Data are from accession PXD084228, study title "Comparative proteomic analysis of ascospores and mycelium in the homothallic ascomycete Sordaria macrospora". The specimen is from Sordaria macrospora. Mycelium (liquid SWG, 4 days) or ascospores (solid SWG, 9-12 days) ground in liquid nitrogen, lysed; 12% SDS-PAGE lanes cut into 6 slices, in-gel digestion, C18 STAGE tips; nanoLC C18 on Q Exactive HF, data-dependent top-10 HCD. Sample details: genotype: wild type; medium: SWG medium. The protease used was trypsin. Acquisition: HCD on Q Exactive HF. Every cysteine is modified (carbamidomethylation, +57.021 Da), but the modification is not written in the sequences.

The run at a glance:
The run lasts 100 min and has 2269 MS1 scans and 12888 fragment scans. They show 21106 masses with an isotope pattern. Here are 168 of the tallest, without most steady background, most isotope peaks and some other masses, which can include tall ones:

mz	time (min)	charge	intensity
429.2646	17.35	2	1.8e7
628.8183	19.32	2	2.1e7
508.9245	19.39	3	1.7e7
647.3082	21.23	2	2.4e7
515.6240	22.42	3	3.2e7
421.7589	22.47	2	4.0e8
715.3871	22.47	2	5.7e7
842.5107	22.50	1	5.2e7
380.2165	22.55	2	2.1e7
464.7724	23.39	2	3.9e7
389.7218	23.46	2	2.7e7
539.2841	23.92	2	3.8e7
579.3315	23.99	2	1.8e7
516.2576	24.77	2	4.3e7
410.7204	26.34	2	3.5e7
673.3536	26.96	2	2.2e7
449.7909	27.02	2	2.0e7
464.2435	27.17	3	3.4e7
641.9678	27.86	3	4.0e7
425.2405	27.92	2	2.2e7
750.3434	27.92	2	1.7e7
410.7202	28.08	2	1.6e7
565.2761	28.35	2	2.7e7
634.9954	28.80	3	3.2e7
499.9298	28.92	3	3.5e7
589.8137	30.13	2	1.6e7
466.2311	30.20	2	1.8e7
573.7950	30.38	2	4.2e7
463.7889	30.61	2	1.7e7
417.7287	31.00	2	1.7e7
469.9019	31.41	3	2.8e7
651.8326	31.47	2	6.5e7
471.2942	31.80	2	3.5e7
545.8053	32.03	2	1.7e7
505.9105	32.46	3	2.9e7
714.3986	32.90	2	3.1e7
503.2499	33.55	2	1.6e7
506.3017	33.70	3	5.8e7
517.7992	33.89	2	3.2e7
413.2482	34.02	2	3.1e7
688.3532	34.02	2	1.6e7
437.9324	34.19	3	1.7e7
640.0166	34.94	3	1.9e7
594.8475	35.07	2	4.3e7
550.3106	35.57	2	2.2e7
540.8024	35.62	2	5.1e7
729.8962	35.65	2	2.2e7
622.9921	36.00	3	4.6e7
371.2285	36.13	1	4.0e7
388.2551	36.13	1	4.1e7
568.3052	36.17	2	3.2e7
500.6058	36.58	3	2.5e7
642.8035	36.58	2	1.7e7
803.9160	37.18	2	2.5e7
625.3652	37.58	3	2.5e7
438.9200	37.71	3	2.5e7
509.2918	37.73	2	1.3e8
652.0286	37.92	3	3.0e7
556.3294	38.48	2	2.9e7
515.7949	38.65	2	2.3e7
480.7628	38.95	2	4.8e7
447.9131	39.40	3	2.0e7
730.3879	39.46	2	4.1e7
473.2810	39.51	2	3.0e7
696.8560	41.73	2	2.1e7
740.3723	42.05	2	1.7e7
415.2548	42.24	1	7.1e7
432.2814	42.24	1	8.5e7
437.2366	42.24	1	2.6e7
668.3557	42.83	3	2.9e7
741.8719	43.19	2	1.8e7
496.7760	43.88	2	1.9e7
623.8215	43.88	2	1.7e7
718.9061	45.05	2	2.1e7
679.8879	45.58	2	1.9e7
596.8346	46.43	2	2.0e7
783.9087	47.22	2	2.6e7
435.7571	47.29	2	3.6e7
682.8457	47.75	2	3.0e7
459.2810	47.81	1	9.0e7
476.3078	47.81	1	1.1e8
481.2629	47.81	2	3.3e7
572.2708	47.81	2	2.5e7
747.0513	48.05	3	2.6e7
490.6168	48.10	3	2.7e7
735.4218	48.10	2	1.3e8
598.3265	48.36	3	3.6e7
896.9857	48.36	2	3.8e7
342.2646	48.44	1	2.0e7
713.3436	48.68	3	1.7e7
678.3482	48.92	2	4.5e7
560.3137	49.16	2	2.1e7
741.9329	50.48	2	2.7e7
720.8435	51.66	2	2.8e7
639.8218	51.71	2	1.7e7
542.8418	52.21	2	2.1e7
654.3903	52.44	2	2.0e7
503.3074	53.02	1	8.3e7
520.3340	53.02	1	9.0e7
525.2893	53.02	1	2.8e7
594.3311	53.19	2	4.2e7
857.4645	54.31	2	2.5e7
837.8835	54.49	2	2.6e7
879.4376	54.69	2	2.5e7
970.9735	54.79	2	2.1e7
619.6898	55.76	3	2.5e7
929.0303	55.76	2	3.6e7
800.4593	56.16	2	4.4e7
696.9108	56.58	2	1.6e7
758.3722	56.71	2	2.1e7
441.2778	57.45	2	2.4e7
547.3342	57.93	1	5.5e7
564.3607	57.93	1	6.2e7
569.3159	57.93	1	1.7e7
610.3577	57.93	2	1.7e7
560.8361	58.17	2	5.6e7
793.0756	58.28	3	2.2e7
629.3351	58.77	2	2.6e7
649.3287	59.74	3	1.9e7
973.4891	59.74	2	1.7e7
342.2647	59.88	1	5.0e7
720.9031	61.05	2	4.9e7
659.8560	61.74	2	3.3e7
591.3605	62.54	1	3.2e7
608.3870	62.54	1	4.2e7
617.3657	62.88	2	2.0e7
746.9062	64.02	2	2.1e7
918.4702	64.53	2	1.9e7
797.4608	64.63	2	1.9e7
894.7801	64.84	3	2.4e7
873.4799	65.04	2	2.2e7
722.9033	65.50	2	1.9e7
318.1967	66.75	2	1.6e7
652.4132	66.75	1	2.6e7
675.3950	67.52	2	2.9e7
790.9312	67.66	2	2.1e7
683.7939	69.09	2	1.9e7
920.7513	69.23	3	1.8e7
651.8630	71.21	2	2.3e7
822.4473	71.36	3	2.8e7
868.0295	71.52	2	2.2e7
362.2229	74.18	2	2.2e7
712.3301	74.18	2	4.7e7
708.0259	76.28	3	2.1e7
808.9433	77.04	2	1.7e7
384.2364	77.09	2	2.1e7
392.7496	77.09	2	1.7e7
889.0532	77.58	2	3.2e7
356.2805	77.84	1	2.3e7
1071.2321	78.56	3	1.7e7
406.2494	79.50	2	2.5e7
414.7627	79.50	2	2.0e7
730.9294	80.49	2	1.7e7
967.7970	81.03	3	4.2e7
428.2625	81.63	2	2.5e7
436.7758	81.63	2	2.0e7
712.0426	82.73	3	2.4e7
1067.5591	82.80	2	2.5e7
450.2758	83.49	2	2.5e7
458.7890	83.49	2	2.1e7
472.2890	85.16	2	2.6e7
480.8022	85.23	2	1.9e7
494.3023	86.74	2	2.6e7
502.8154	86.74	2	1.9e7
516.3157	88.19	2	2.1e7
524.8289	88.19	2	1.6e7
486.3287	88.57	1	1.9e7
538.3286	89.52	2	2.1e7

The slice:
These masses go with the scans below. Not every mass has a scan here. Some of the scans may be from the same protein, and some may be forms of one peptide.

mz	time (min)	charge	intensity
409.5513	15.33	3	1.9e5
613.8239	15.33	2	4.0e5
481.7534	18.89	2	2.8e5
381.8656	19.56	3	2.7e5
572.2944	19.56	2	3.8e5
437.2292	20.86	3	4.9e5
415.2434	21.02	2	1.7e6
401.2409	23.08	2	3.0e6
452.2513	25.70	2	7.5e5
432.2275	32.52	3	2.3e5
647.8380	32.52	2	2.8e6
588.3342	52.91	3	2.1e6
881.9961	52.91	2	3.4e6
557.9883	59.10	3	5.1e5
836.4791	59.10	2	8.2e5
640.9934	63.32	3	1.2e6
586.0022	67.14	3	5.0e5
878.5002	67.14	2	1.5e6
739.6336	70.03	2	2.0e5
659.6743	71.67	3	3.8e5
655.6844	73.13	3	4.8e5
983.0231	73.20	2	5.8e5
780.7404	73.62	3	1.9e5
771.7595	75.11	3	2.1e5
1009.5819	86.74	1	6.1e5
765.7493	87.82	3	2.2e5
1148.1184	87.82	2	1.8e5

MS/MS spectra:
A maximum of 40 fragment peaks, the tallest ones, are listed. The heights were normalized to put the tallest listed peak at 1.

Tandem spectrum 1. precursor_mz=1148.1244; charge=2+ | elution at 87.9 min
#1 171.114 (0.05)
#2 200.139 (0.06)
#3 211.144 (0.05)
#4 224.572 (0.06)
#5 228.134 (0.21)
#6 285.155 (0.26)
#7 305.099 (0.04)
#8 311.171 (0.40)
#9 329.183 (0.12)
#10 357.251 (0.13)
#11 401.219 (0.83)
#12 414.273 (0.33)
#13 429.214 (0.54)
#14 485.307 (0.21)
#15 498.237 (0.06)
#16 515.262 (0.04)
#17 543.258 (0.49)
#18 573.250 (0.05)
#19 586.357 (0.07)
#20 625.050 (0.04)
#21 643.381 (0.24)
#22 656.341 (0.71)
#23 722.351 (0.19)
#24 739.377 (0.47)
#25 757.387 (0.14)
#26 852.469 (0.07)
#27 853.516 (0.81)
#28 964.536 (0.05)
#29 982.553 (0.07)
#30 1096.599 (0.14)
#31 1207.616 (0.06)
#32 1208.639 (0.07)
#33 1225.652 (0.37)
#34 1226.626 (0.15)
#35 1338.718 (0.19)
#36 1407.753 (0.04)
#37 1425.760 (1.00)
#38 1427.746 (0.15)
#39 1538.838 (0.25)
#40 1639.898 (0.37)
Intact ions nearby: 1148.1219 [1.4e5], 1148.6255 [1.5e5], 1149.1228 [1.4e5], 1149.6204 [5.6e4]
Ion assignments:
357.251	y3
414.273	y4
485.307	y5
586.357	y6
643.381	y7
853.516	y9
982.553	y10
1096.599	y11
1225.652	y12
1338.718	y13
1425.760	y14
1538.838	y15
1639.898	y16
429.214	b4
543.258	b5
656.341	b6
757.387	b7
964.536	y10-H2O
1207.616	y12-H2O
1407.753	y14-H2O
739.377	b7-H2O
852.469	b8-H2O
401.219	a4
515.262	a5
171.114	internal GI
200.139	internal IN-CO
211.144	internal PL
228.134	internal IN
285.155	internal GIN
311.171	internal NIT-H2O
329.183	internal NIT
Call: (-17.03)-QFGINITISIENEPLGTAGPLK
Probability correct: 99%

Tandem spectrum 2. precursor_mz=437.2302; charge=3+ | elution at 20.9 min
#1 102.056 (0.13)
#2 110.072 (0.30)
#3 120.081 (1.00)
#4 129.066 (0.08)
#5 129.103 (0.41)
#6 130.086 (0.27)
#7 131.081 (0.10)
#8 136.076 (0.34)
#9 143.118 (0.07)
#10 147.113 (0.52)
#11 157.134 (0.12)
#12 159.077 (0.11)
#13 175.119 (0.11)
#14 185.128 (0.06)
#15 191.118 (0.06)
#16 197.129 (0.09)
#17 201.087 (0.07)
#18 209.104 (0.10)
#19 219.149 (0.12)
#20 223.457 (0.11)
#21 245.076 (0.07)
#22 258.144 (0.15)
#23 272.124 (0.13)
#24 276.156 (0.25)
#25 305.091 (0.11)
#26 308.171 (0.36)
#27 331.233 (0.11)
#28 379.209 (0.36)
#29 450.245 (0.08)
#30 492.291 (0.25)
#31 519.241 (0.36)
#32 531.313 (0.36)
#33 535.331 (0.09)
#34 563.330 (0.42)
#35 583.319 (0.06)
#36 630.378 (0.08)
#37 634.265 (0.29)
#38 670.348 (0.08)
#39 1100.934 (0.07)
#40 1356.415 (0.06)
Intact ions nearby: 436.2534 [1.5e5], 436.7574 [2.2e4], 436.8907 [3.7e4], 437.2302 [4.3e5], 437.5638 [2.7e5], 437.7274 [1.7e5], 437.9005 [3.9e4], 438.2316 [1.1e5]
Ion assignments: none
Call: no confident match

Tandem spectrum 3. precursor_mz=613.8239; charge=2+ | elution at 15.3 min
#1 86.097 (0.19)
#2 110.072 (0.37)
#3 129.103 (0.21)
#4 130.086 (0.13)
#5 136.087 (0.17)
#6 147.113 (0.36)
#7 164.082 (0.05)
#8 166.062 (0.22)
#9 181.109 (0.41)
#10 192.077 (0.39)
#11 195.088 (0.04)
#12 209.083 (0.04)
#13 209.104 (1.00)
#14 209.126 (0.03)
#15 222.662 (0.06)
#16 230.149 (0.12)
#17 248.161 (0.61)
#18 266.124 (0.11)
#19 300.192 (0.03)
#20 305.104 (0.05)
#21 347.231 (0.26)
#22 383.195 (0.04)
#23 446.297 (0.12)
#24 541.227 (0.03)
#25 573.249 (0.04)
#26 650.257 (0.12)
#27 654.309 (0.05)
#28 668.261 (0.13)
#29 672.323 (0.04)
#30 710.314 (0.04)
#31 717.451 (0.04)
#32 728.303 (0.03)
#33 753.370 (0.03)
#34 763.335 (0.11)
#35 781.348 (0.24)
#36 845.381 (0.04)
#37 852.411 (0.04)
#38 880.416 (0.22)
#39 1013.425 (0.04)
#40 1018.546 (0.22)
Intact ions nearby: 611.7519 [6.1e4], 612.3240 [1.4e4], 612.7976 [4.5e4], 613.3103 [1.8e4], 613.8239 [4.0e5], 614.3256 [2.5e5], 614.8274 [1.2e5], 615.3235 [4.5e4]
Ion assignments:
147.113	y1
248.161	y2
347.231	y3
446.297	y4
717.451	y7
1018.546	y10
209.104	b2
266.124	b3
668.261	b7
781.348	b8
880.416	b9
129.103	y1-H2O
130.086	y1-NH3
230.149	y2-H2O
650.257	b7-H2O
763.335	b8-H2O
181.109	a2
195.088	internal HG
300.192	internal VVT
86.097	Imm-L/I
110.072	Imm-H
Call: AHGDEGTIVVTK
Probability correct: 99%

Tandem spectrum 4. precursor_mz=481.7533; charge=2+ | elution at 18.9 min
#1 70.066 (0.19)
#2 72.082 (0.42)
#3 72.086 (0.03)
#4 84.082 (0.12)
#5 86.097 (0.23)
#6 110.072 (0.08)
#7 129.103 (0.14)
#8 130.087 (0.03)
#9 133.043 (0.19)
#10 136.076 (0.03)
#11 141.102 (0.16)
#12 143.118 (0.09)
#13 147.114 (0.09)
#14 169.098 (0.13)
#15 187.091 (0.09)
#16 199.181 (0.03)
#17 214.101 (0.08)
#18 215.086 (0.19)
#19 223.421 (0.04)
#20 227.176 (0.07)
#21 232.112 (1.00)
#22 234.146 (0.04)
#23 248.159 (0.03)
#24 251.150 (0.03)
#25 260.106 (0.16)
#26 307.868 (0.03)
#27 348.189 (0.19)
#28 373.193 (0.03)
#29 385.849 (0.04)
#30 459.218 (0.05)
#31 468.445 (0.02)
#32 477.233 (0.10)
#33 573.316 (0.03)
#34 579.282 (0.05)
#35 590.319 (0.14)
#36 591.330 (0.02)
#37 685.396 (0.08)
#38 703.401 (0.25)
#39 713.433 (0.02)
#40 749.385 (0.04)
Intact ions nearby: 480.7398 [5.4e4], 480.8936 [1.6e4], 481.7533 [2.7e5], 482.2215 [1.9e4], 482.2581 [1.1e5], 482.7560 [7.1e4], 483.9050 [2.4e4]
Ion assignments:
147.114	y1
234.146	y2
348.189	y3
477.233	y4
590.319	y5
703.401	y6
260.106	b2
373.193	b3
129.103	y1-H2O
130.087	y1-NH3
459.218	y4-H2O
685.396	y6-H2O
133.043	a1
232.112	a2
199.181	internal LL-CO
227.176	internal LL
72.082	Imm-V
84.082	Imm-K-NH3
86.097	Imm-L/I
Call: CVLLENSK
Probability correct: 99%

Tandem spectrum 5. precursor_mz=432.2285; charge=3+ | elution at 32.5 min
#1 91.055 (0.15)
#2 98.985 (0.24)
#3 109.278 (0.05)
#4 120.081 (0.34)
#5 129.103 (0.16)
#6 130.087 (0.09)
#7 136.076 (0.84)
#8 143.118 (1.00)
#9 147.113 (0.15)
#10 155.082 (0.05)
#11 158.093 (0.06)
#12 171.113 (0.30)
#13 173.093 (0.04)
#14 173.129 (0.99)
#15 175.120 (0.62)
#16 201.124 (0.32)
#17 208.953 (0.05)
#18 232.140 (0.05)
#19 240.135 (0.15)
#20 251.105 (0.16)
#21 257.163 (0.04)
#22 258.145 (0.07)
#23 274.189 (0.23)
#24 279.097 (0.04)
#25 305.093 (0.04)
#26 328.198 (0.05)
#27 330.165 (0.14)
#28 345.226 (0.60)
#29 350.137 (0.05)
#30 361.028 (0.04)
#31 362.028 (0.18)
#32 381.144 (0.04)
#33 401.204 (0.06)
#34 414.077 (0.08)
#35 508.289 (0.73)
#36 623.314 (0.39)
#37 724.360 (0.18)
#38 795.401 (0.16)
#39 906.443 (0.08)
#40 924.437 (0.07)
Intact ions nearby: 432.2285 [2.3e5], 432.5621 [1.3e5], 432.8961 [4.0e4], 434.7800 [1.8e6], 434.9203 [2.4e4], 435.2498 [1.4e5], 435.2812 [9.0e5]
Ion assignments:
175.120	y1
274.189	y2
345.226	y3
508.289	y4
623.314	y5
724.360	y6
795.401	y7
924.437	y8
171.113	b2
258.145	b3
158.093	y1-NH3
257.163	y2-NH3
328.198	y3-NH3
906.443	y8-H2O
240.135	b3-H2O
143.118	a2
155.082	internal AT-H2O
173.093	internal AT
173.129	internal SL-CO
201.124	internal SL
251.105	internal DY-CO
279.097	internal DY
330.165	internal SLE
350.137	internal DYA
401.204	internal SLEA
136.076	Imm-Y
Call: AVSLEATDYAVR
Probability correct: 99%

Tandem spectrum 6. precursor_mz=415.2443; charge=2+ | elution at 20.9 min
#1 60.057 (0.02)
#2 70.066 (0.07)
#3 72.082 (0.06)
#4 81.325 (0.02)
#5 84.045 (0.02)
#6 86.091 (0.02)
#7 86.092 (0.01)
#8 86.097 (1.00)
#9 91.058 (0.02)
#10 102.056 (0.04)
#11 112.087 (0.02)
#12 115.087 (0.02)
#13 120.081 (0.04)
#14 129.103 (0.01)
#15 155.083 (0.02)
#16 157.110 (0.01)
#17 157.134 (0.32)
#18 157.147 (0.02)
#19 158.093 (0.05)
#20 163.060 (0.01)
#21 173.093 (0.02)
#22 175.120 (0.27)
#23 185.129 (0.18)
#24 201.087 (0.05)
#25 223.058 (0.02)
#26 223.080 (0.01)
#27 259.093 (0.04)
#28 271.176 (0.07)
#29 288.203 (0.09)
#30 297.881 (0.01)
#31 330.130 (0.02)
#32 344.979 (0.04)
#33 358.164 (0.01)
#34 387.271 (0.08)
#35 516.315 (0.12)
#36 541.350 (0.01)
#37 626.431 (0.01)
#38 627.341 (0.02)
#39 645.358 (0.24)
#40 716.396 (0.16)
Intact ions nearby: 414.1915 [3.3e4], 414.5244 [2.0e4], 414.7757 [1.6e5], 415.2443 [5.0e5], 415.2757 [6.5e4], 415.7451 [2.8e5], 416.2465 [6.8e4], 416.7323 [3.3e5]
Ion assignments:
175.120	y1
288.203	y2
387.271	y3
516.315	y4
645.358	y5
716.396	y6
185.129	b2
157.110	y1-H2O
158.093	y1-NH3
271.176	y2-NH3
157.134	a2
173.093	internal AE-CO
201.087	internal AE
259.093	internal EE
330.130	internal AEE
358.164	internal EEV
72.082	Imm-V
84.045	Imm-E-H2O
86.097	Imm-L/I
102.056	Imm-E
112.087	Imm-R-NH3
Call: LAEEVLR
Probability correct: 99%

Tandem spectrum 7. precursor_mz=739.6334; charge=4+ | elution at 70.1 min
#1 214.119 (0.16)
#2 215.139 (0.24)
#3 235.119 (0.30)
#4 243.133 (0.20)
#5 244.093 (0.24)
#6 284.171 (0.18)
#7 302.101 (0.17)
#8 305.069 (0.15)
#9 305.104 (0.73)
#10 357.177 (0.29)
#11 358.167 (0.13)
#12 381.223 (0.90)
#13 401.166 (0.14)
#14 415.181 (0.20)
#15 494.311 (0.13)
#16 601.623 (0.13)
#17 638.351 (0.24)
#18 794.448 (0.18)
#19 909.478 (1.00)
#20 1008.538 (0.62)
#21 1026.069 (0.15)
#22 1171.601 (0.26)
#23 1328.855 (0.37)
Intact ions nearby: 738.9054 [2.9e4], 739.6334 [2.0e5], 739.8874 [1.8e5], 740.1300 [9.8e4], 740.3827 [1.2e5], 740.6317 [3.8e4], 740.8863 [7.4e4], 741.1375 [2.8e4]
Ion assignments:
284.171	y2
381.223	y3
494.311	y4
794.448	y8
909.478	y9
1008.538	y10
1171.601	y11
243.133	b2
357.177	b3
638.351	b6-H2O
215.139	a2
214.119	internal NV
235.119	internal PH
244.093	internal EN
401.166	internal LGDD
415.181	internal IGDE
Call: LENVTVLGDDVTIGDEIYVN(+0.98)GGSVLPHK via the M+1 peak
Probability correct: 90%

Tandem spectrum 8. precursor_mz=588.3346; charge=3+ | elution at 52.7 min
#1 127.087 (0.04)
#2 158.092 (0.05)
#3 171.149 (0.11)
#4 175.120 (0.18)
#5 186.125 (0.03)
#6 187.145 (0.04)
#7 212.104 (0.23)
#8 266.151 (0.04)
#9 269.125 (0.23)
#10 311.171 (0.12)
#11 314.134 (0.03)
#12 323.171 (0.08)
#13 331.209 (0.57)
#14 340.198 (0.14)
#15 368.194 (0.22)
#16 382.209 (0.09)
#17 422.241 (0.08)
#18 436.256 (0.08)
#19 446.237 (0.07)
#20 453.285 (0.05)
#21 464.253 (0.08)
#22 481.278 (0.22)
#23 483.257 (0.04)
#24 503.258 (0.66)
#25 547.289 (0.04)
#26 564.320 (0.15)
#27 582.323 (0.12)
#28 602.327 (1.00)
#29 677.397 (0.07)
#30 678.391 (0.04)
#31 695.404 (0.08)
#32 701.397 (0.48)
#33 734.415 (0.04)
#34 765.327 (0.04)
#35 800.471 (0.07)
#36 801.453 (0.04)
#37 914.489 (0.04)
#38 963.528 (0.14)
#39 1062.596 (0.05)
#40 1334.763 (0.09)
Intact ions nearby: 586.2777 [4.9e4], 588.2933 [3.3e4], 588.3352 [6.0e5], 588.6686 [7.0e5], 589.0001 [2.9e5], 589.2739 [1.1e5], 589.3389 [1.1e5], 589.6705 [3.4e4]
Ion assignments:
175.120	y1
331.209	y3
446.237	y4
503.258	y5
602.327	y6
701.397	y7
800.471	y8
382.209	b4
481.278	b5
582.323	b6
695.404	b7
963.528	b10
1062.596	b11
158.092	y1-NH3
464.253	b5-NH3
564.320	b6-H2O
677.397	b7-H2O
734.415	b8-H2O
453.285	a5
212.104	internal PN
269.125	internal GPN
311.171	internal PNV
368.194	internal GPNV
Call: IGPNVTIGPNVVVGDGVR
Probability correct: 99%

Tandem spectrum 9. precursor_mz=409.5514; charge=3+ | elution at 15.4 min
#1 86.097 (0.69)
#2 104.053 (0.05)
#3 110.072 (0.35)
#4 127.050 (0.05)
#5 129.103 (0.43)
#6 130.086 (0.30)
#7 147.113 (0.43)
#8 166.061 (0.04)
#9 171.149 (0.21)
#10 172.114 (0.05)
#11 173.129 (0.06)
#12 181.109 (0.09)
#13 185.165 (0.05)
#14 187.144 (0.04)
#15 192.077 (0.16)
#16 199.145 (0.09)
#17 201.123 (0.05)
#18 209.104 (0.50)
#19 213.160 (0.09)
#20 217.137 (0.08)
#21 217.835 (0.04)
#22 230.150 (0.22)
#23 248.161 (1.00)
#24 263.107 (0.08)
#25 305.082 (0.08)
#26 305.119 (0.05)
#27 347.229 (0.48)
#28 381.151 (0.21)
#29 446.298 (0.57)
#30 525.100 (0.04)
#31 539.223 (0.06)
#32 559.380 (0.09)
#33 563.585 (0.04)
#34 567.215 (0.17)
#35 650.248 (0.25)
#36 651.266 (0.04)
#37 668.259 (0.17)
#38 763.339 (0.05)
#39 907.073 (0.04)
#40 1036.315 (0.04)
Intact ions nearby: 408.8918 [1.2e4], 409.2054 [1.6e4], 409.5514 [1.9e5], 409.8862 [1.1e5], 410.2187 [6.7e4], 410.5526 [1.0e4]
The same neutral mass as scan 3, at another charge and at about the same time. Shared peaks include scan 3's b2, b7, y1, y2, y3 and y4.
Ion assignments:
147.113	y1
248.161	y2
347.229	y3
446.298	y4
559.380	y5
209.104	b2
381.151	b4
567.215	b6
668.259	b7
129.103	y1-H2O
130.086	y1-NH3
230.150	y2-H2O
650.248	b7-H2O
763.339	b8-H2O
181.109	a2
539.223	a6
171.149	internal VV-CO
173.129	internal VT-CO
185.165	internal IV-CO
199.145	internal VV
201.123	internal VT
213.160	internal IV
86.097	Imm-L/I
110.072	Imm-H
Call: AHGDEGTIVVTK
Probability correct: 99%

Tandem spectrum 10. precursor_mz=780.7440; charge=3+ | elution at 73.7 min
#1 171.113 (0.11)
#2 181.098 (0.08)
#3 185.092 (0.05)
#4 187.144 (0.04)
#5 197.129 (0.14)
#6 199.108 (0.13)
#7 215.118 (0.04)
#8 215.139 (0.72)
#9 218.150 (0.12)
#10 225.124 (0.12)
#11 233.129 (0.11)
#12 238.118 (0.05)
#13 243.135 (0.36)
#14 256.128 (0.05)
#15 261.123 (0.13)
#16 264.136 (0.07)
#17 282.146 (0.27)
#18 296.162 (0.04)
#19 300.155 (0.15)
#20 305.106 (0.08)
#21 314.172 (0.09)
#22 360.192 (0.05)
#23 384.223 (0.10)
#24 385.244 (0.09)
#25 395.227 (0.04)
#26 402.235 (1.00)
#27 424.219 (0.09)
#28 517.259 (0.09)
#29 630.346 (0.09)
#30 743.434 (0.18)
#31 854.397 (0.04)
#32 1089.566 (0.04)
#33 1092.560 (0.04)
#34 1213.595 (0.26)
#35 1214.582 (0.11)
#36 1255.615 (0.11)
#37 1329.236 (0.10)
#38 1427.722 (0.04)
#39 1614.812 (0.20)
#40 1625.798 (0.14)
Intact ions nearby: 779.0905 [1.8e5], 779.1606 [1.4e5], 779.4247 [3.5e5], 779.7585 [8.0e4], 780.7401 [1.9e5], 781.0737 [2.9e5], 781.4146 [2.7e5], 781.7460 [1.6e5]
Ion assignments: none
Call: no reliable match

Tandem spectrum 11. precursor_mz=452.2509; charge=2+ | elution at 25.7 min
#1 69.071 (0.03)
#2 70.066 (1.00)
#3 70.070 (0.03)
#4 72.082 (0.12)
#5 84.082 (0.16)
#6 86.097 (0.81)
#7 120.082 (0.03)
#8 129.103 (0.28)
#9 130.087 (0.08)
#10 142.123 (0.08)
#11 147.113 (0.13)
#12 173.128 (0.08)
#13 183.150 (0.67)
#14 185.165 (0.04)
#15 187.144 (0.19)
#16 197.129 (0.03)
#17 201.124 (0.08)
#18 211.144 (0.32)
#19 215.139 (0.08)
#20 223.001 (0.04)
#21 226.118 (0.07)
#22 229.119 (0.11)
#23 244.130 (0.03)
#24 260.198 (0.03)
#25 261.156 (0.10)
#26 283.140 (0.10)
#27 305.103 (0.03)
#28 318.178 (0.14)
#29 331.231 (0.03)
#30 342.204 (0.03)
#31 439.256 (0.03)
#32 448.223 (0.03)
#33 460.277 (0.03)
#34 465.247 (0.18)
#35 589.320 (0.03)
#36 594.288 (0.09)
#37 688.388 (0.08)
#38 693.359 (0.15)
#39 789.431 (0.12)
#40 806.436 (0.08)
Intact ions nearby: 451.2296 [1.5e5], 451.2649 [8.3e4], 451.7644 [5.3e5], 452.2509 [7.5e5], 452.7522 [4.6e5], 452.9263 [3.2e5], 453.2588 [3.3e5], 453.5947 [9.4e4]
Ion assignments:
147.113	y1
261.156	y2
318.178	y3
465.247	y4
594.288	y5
693.359	y6
806.436	y7
211.144	b2
439.256	b4
129.103	y1-H2O
130.087	y1-NH3
244.130	y2-NH3
448.223	y4-NH3
183.150	a2
201.124	internal VE-CO
229.119	internal VE
342.204	internal LVE
70.066	Imm-P
72.082	Imm-V
84.082	Imm-K-NH3
86.097	Imm-L/I
120.082	Imm-F
Call: PLVEFGNK
Probability correct: 99%

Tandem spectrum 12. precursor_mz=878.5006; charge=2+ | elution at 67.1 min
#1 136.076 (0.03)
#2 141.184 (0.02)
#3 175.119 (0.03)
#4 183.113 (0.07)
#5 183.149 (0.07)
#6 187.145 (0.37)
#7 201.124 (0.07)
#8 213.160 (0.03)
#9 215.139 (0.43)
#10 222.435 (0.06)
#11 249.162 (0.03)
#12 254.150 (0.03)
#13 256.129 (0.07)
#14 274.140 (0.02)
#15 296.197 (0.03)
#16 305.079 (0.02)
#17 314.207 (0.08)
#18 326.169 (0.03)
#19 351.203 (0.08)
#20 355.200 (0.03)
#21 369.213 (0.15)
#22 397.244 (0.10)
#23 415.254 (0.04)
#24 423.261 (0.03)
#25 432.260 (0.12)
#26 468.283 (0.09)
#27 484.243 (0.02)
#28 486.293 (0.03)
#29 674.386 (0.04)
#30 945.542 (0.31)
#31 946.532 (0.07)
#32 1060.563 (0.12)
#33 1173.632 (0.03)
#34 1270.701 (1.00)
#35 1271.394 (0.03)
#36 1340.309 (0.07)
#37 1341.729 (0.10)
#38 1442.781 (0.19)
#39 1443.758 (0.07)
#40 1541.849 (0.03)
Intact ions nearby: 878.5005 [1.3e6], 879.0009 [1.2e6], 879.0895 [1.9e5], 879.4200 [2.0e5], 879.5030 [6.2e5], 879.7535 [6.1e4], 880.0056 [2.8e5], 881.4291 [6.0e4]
Ion assignments:
175.119	y1
432.260	y4
674.386	y6
945.542	y9
1060.563	y10
1173.632	y11
1270.701	y12
1341.729	y13
1442.781	y14
1541.849	y15
215.139	b2
314.207	b3
415.254	b4
486.293	b5
296.197	b3-H2O
397.244	b4-H2O
468.283	b5-H2O
187.145	a2
183.113	internal VT-H2O
201.124	internal VT
213.160	internal LV
326.169	internal PLD
369.213	internal VTAP
484.243	internal PLDGT
Call: TLVTAPLDGTILEGVTR
Probability correct: 99%

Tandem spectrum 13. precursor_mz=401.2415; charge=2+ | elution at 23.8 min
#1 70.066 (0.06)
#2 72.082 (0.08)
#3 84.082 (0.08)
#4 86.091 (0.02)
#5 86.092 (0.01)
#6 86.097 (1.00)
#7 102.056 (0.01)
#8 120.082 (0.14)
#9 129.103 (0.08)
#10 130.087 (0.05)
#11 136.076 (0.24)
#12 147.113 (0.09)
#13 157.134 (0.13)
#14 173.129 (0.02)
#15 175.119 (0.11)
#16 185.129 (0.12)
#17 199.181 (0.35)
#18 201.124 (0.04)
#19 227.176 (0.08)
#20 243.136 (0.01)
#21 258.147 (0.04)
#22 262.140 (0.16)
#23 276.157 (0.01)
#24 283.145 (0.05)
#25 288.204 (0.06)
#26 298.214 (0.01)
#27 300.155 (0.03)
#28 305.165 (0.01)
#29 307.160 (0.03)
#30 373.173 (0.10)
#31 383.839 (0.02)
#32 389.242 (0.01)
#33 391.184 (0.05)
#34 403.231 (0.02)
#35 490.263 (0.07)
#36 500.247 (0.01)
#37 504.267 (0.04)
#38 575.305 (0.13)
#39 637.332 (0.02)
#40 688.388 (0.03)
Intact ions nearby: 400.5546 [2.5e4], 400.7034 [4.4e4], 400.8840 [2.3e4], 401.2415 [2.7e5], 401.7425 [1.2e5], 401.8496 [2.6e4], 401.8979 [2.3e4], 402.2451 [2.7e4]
Ion assignments:
147.113	y1
262.140	y2
391.184	y3
504.267	y4
575.305	y5
688.388	y6
227.176	b2
298.214	b3
129.103	y1-H2O
130.087	y1-NH3
373.173	y3-H2O
199.181	a2
157.134	internal LA-CO
185.129	internal LA
243.136	internal LE
84.082	Imm-K-NH3
86.097	Imm-L/I
102.056	Imm-E
Call: LLALEDK
Probability correct: 99%

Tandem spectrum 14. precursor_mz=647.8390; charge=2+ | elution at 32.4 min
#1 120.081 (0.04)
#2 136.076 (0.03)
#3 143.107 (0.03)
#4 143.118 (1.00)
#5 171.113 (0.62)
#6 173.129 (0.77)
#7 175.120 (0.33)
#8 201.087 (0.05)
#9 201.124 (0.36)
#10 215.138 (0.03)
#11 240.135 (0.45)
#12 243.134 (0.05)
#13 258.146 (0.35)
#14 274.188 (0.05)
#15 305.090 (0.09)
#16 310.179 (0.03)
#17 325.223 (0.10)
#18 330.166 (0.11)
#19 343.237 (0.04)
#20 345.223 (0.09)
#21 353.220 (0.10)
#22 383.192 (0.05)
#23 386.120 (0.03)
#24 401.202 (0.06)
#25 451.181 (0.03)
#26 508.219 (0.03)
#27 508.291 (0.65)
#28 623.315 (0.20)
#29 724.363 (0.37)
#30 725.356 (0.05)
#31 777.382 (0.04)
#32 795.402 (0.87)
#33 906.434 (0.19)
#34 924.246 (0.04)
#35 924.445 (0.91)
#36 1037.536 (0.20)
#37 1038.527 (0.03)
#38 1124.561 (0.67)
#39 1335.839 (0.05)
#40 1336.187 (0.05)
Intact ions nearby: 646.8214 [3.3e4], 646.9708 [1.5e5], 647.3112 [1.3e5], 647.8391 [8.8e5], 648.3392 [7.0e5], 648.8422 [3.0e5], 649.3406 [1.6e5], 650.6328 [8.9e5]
Same neutral mass as scan 5, at another charge and at about the same time. The peaks in common include scan 5's y1, y2, y3, y4, y5, y6, y7 and y8.
Ion assignments:
175.120	y1
274.188	y2
345.223	y3
508.291	y4
623.315	y5
724.363	y6
795.402	y7
924.445	y8
1037.536	y9
1124.561	y10
171.113	b2
258.146	b3
906.434	y8-H2O
240.135	b3-H2O
353.220	b4-H2O
143.118	a2
173.129	internal SL-CO
201.087	internal EA
201.124	internal SL
215.138	internal LE-CO
243.134	internal LE
330.166	internal SLE
401.202	internal SLEA
451.181	internal ATDY
136.076	Imm-Y
Call: AVSLEATDYAVR
Probability correct: 99%

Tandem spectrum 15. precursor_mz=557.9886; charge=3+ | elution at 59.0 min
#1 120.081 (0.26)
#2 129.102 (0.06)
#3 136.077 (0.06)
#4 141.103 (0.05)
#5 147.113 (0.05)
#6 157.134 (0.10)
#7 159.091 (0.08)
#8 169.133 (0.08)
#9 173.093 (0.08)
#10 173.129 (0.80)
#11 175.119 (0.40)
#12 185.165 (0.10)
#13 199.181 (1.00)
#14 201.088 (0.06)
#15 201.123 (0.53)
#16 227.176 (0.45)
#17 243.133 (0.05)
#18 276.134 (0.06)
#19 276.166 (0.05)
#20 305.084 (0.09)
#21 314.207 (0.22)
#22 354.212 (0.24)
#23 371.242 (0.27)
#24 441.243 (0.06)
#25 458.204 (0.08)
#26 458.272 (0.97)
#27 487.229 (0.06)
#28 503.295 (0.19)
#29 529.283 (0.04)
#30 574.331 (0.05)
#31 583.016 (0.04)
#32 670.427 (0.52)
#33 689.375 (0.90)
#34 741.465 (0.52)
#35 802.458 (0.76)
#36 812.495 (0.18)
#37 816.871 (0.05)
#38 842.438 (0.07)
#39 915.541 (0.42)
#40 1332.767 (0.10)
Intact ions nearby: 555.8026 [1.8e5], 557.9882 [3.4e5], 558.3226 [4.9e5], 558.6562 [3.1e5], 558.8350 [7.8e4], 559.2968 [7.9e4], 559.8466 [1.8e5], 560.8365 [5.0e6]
Ion assignments:
175.119	y1
371.242	y3
458.272	y4
670.427	y6
741.465	y7
812.495	y8
227.176	b2
574.331	b5
354.212	y3-NH3
441.243	y4-NH3
842.438	b9-H2O
199.181	a2
173.093	internal TA
201.088	internal EA
243.133	internal IE
276.134	internal AFG
120.081	Imm-F
Call: LIEAFGAGTAAIVSPVR
Probability correct: 99%
Apparently also in the isolation window: SLIIWNLTR, 2+, precursor 558.33. Ions: b2 201.123, y2 276.166, b3 314.207, y4 503.295, y5 689.375, y6 802.458, y7 915.541

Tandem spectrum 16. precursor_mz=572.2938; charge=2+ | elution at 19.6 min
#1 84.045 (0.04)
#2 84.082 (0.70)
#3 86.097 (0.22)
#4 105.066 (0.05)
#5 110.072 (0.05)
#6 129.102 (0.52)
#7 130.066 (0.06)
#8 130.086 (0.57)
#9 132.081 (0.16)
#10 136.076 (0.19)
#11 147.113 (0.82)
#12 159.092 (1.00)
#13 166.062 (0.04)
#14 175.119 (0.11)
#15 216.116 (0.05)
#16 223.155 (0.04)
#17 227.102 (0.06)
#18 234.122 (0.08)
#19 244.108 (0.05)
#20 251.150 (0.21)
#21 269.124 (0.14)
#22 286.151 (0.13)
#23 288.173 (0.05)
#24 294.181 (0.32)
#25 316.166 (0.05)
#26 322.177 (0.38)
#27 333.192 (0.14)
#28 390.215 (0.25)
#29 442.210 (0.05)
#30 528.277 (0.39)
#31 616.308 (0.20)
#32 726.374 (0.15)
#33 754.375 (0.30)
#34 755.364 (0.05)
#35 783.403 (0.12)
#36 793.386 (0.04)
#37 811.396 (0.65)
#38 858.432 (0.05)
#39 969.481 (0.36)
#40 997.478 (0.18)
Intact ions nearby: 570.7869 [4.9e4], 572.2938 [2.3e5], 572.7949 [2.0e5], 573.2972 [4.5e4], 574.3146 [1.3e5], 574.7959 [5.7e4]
Ion assignments:
147.113	y1
333.192	y2
390.215	y3
616.308	y5
858.432	y7
286.151	b2
528.277	b4
754.375	b6
811.396	b7
997.478	b8
129.102	y1-H2O
130.086	y1-NH3
316.166	y2-NH3
269.124	b2-NH3
793.386	b7-H2O
726.374	a6
783.403	a7
969.481	a8
227.102	internal EP
244.108	internal GW
84.045	Imm-E-H2O
84.082	Imm-K-NH3
86.097	Imm-L/I
159.092	Imm-W
Call: ERLEPEGWK
Probability correct: 99%

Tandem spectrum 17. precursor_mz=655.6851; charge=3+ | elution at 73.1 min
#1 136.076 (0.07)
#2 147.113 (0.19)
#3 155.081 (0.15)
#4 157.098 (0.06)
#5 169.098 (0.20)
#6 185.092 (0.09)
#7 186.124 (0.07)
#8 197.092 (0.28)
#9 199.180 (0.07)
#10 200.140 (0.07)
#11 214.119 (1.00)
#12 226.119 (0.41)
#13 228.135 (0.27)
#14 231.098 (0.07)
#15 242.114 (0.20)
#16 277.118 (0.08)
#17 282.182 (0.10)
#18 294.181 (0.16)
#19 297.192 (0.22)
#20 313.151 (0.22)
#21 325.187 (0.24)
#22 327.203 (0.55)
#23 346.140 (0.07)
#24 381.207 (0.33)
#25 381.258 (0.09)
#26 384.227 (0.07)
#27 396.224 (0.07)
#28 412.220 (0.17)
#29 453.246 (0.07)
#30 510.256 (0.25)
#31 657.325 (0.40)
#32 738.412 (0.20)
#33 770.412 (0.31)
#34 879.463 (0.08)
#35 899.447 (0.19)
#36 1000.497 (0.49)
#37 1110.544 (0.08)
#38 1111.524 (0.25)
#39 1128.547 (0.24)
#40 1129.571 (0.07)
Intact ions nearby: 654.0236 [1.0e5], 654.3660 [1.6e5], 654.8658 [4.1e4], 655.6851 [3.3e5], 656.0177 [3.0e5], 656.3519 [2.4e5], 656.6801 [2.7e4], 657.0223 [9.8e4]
Ion assignments:
147.113	y1
294.181	y2
381.207	y3
510.256	y4
657.325	y5
770.412	y6
899.447	y7
1000.497	y8
1128.547	y9
214.119	b2
327.203	b3
738.412	b8
1110.544	y9-H2O
1111.524	y9-NH3
197.092	b2-NH3
186.124	a2
155.081	internal PG
157.098	internal SP-CO
185.092	internal SP
200.140	internal NL-CO
226.119	internal PGA
228.135	internal NL
231.098	internal TE
242.114	internal SPG
277.118	internal FE
313.151	internal SPGA
325.187	internal PGAV
453.246	internal PGAVQ
Call: VNLVSPGAVQTELFESFK
Probability correct: 99%

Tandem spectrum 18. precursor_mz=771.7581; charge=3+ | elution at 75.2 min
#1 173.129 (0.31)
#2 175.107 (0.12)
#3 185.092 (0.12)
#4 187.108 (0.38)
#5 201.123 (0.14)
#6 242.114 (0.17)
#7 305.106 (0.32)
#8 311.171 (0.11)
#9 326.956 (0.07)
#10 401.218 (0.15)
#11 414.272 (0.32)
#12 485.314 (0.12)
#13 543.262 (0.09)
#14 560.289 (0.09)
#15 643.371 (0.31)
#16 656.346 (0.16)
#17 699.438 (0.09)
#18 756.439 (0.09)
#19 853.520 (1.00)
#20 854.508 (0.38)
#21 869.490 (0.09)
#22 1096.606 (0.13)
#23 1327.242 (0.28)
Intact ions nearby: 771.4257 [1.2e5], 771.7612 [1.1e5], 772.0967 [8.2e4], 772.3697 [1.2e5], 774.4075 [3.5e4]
Ion assignments:
414.272	y4
485.314	y5
643.371	y7
853.520	y9
1096.606	y11
560.289	b5
543.262	b5-NH3
656.346	b6-NH3
869.490	b8-H2O
173.129	internal IS-CO
201.123	internal IS
Call: QFGINITISIENEPLGTAGPLK via the M+1 peak
Probability correct: 90%

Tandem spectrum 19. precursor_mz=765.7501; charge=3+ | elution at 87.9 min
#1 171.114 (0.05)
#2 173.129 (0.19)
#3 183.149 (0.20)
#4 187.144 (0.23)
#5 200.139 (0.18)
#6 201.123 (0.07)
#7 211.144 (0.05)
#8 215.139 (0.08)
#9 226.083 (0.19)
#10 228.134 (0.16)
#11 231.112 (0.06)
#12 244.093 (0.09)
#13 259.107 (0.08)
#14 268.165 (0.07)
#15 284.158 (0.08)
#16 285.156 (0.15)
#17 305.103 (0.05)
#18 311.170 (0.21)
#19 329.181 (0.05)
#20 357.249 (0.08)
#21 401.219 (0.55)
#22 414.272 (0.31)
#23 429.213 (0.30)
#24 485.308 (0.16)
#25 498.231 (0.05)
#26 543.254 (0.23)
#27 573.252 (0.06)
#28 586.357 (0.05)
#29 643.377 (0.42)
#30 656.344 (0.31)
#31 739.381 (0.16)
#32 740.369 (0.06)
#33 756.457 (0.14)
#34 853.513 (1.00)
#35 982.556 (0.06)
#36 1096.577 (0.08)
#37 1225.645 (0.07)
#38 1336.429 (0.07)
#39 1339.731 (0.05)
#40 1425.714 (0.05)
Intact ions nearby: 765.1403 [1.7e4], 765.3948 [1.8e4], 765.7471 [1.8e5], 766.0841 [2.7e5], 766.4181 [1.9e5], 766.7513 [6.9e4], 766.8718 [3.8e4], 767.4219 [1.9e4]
Same neutral mass as scan 1, at another charge and at about the same time. Recurring here: that scan's y3, y4, y5, y6, y7, y9, y10 and y12.
Ion assignments:
357.249	y3
414.272	y4
485.308	y5
586.357	y6
643.377	y7
756.457	y8
853.513	y9
982.556	y10
1225.645	y12
259.107	b2
429.213	b4
543.254	b5
656.344	b6
739.381	b7-H2O
740.369	b7-NH3
231.112	a2
401.219	a4
171.114	internal GI
173.129	internal IS-CO
183.149	internal PL-CO
187.144	internal IT-CO
200.139	internal IN-CO
201.123	internal IS
211.144	internal PL
215.139	internal IT
226.083	internal EN-H2O
228.134	internal IN
244.093	internal EN
268.165	internal PLG
285.156	internal GIN
311.170	internal NIT-H2O
329.181	internal NIT
Call: (-17.03)-QFGINITISIENEPLGTAGPLK
Probability correct: 99%

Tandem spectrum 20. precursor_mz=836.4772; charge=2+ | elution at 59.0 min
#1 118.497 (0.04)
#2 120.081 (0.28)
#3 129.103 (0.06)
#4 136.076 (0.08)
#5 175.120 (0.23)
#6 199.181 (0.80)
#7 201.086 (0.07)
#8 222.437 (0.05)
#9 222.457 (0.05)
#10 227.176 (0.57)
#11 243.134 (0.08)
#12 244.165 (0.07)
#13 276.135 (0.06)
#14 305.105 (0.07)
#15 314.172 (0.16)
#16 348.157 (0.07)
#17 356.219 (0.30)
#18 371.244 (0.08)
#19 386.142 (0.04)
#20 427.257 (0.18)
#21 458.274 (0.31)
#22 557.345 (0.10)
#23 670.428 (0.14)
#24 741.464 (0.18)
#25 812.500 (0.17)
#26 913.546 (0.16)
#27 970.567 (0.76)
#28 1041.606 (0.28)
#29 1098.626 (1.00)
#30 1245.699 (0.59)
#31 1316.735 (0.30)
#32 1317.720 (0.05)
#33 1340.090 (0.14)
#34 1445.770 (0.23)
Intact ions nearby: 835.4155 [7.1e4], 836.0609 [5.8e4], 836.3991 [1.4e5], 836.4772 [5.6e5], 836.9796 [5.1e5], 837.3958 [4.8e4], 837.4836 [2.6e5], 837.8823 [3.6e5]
The same neutral mass as scan 15, in a different charge state and at about the same time. Recurring here: that scan's b2, y1, y3, y4, y6, y7 and y8.
Ion assignments:
175.120	y1
371.244	y3
458.274	y4
557.345	y5
670.428	y6
741.464	y7
812.500	y8
913.546	y9
970.567	y10
1041.606	y11
1098.626	y12
1245.699	y13
1316.735	y14
1445.770	y15
227.176	b2
356.219	b3
427.257	b4
199.181	a2
201.086	internal EA
243.134	internal IE
276.135	internal AFG
314.172	internal IEA
348.157	internal EAF
120.081	Imm-F
Call: LIEAFGAGTAAIVSPVR
Probability correct: 99%

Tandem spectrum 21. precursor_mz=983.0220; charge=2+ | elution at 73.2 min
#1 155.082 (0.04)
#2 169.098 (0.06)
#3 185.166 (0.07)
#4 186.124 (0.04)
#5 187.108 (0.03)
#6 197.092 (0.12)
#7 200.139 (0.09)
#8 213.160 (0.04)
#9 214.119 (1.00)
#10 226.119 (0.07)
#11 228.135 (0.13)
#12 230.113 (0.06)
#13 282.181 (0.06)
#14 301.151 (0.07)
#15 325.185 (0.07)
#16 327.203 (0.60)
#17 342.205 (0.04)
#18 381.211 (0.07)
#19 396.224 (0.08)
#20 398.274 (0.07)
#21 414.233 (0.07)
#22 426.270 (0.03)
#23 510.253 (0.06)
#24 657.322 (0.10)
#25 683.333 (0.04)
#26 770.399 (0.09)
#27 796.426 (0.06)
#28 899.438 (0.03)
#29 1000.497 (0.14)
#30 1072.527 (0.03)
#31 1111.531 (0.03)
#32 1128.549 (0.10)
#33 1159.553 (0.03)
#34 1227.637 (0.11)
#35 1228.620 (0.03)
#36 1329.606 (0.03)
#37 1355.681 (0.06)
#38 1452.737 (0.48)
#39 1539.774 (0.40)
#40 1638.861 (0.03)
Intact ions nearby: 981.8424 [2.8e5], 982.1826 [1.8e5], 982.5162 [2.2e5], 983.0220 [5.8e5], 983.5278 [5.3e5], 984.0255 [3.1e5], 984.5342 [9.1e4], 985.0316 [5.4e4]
The same neutral mass as scan 17, at another charge and at about the same time. The peaks in common include that scan's b3, y3, y4, y5, y6, y7, y8 and y9.
Ion assignments:
381.211	y3
510.253	y4
657.322	y5
770.399	y6
899.438	y7
1000.497	y8
1128.549	y9
1227.637	y10
1355.681	y12
1452.737	y13
1539.774	y14
1638.861	y15
214.119	b2
327.203	b3
426.270	b4
1111.531	y9-NH3
197.092	b2-NH3
186.124	a2
398.274	a4
155.082	internal PG
169.098	internal VS-H2O
185.166	internal LV-CO
187.108	internal VS
200.139	internal NL-CO
213.160	internal LV
226.119	internal PGA
228.135	internal NL
230.113	internal QT
325.185	internal PGAV
414.233	internal NLVS
Call: VNLVSPGAVQTELFESFK
Probability correct: 99%

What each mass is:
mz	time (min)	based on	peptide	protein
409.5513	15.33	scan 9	AHGDEGTIVVTK	Mannose-1-phosphate guanyltransferase (A0A8S8ZBS7)
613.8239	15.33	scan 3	AHGDEGTIVVTK	Mannose-1-phosphate guanyltransferase (A0A8S8ZBS7)
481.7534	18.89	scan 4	CVLLENSK	Mannose-1-phosphate guanyltransferase (A0A8S8ZBS7)
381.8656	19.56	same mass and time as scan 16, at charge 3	ERLEPEGWK	Branched-chain-amino-acid aminotransferase (A0A8S8ZV85)
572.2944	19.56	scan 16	ERLEPEGWK	Branched-chain-amino-acid aminotransferase (A0A8S8ZV85)
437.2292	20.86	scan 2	unknown	-
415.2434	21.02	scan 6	LAEEVLR	Mannose-1-phosphate guanyltransferase (A0A8S8ZBS7)
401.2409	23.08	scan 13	LLALEDK	Uncharacterized protein (A0A8S9A2I8)
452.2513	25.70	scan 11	PLVEFGNK	Mannose-1-phosphate guanyltransferase (A0A8S8ZBS7)
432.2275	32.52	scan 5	AVSLEATDYAVR	Branched-chain-amino-acid aminotransferase (A0A8S8ZV85)
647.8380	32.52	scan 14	AVSLEATDYAVR	Branched-chain-amino-acid aminotransferase (A0A8S8ZV85)
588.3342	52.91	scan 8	IGPNVTIGPNVVVGDGVR	Mannose-1-phosphate guanyltransferase (A0A8S8ZBS7)
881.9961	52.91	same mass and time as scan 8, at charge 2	IGPNVTIGPNVVVGDGVR	Mannose-1-phosphate guanyltransferase (A0A8S8ZBS7)
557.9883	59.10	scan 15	LIEAFGAGTAAIVSPVR	Branched-chain-amino-acid aminotransferase (A0A8S8ZV85)
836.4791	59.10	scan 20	LIEAFGAGTAAIVSPVR	Branched-chain-amino-acid aminotransferase (A0A8S8ZV85)
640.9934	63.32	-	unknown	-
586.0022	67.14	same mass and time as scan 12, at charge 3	TLVTAPLDGTILEGVTR	Branched-chain-amino-acid aminotransferase (A0A8S8ZV85)
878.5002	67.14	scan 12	TLVTAPLDGTILEGVTR	Branched-chain-amino-acid aminotransferase (A0A8S8ZV85)
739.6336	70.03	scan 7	LENVTVLGDDVTIGDEIYVN(+0.98)GGSVLPHK via the M+1 peak	Mannose-1-phosphate guanyltransferase (A0A8S8ZBS7)
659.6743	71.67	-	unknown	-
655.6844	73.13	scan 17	VNLVSPGAVQTELFESFK	Uncharacterized protein (A0A8S9A2I8)
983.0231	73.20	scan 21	VNLVSPGAVQTELFESFK	Uncharacterized protein (A0A8S9A2I8)
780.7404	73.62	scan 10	unknown	-
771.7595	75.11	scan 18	QFGINITISIENEPLGTAGPLK via the M+1 peak	Mannose-1-phosphate guanyltransferase (A0A8S8ZBS7)
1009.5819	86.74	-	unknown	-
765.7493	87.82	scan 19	(-17.03)-QFGINITISIENEPLGTAGPLK	Mannose-1-phosphate guanyltransferase (A0A8S8ZBS7)
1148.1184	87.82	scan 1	(-17.03)-QFGINITISIENEPLGTAGPLK	Mannose-1-phosphate guanyltransferase (A0A8S8ZBS7)

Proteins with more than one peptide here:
- Scans 1, 3, 4, 6, 7, 8, 9, 11, 18 and 19: 7 peptides of Mannose-1-phosphate guanyltransferase (SMACR_07928, A0A8S8ZBS7). These scans cover residues 24-31, 70-98, 126-137, 272-289, 293-300 and 324-351 of its 364 residues.
- Scans 5, 12, 14, 15, 16 and 20: 4 peptides of Branched-chain-amino-acid aminotransferase (SMACR_03391, A0A8S8ZV85). These scans cover residues 214-225, 289-305, 314-322 and 342-358 of its 405 residues.
- Scans 13, 17 and 21: 2 peptides of Uncharacterized protein (SMACR_03553, A0A8S9A2I8). These scans cover residues 171-177 and 228-245 of its 301 residues.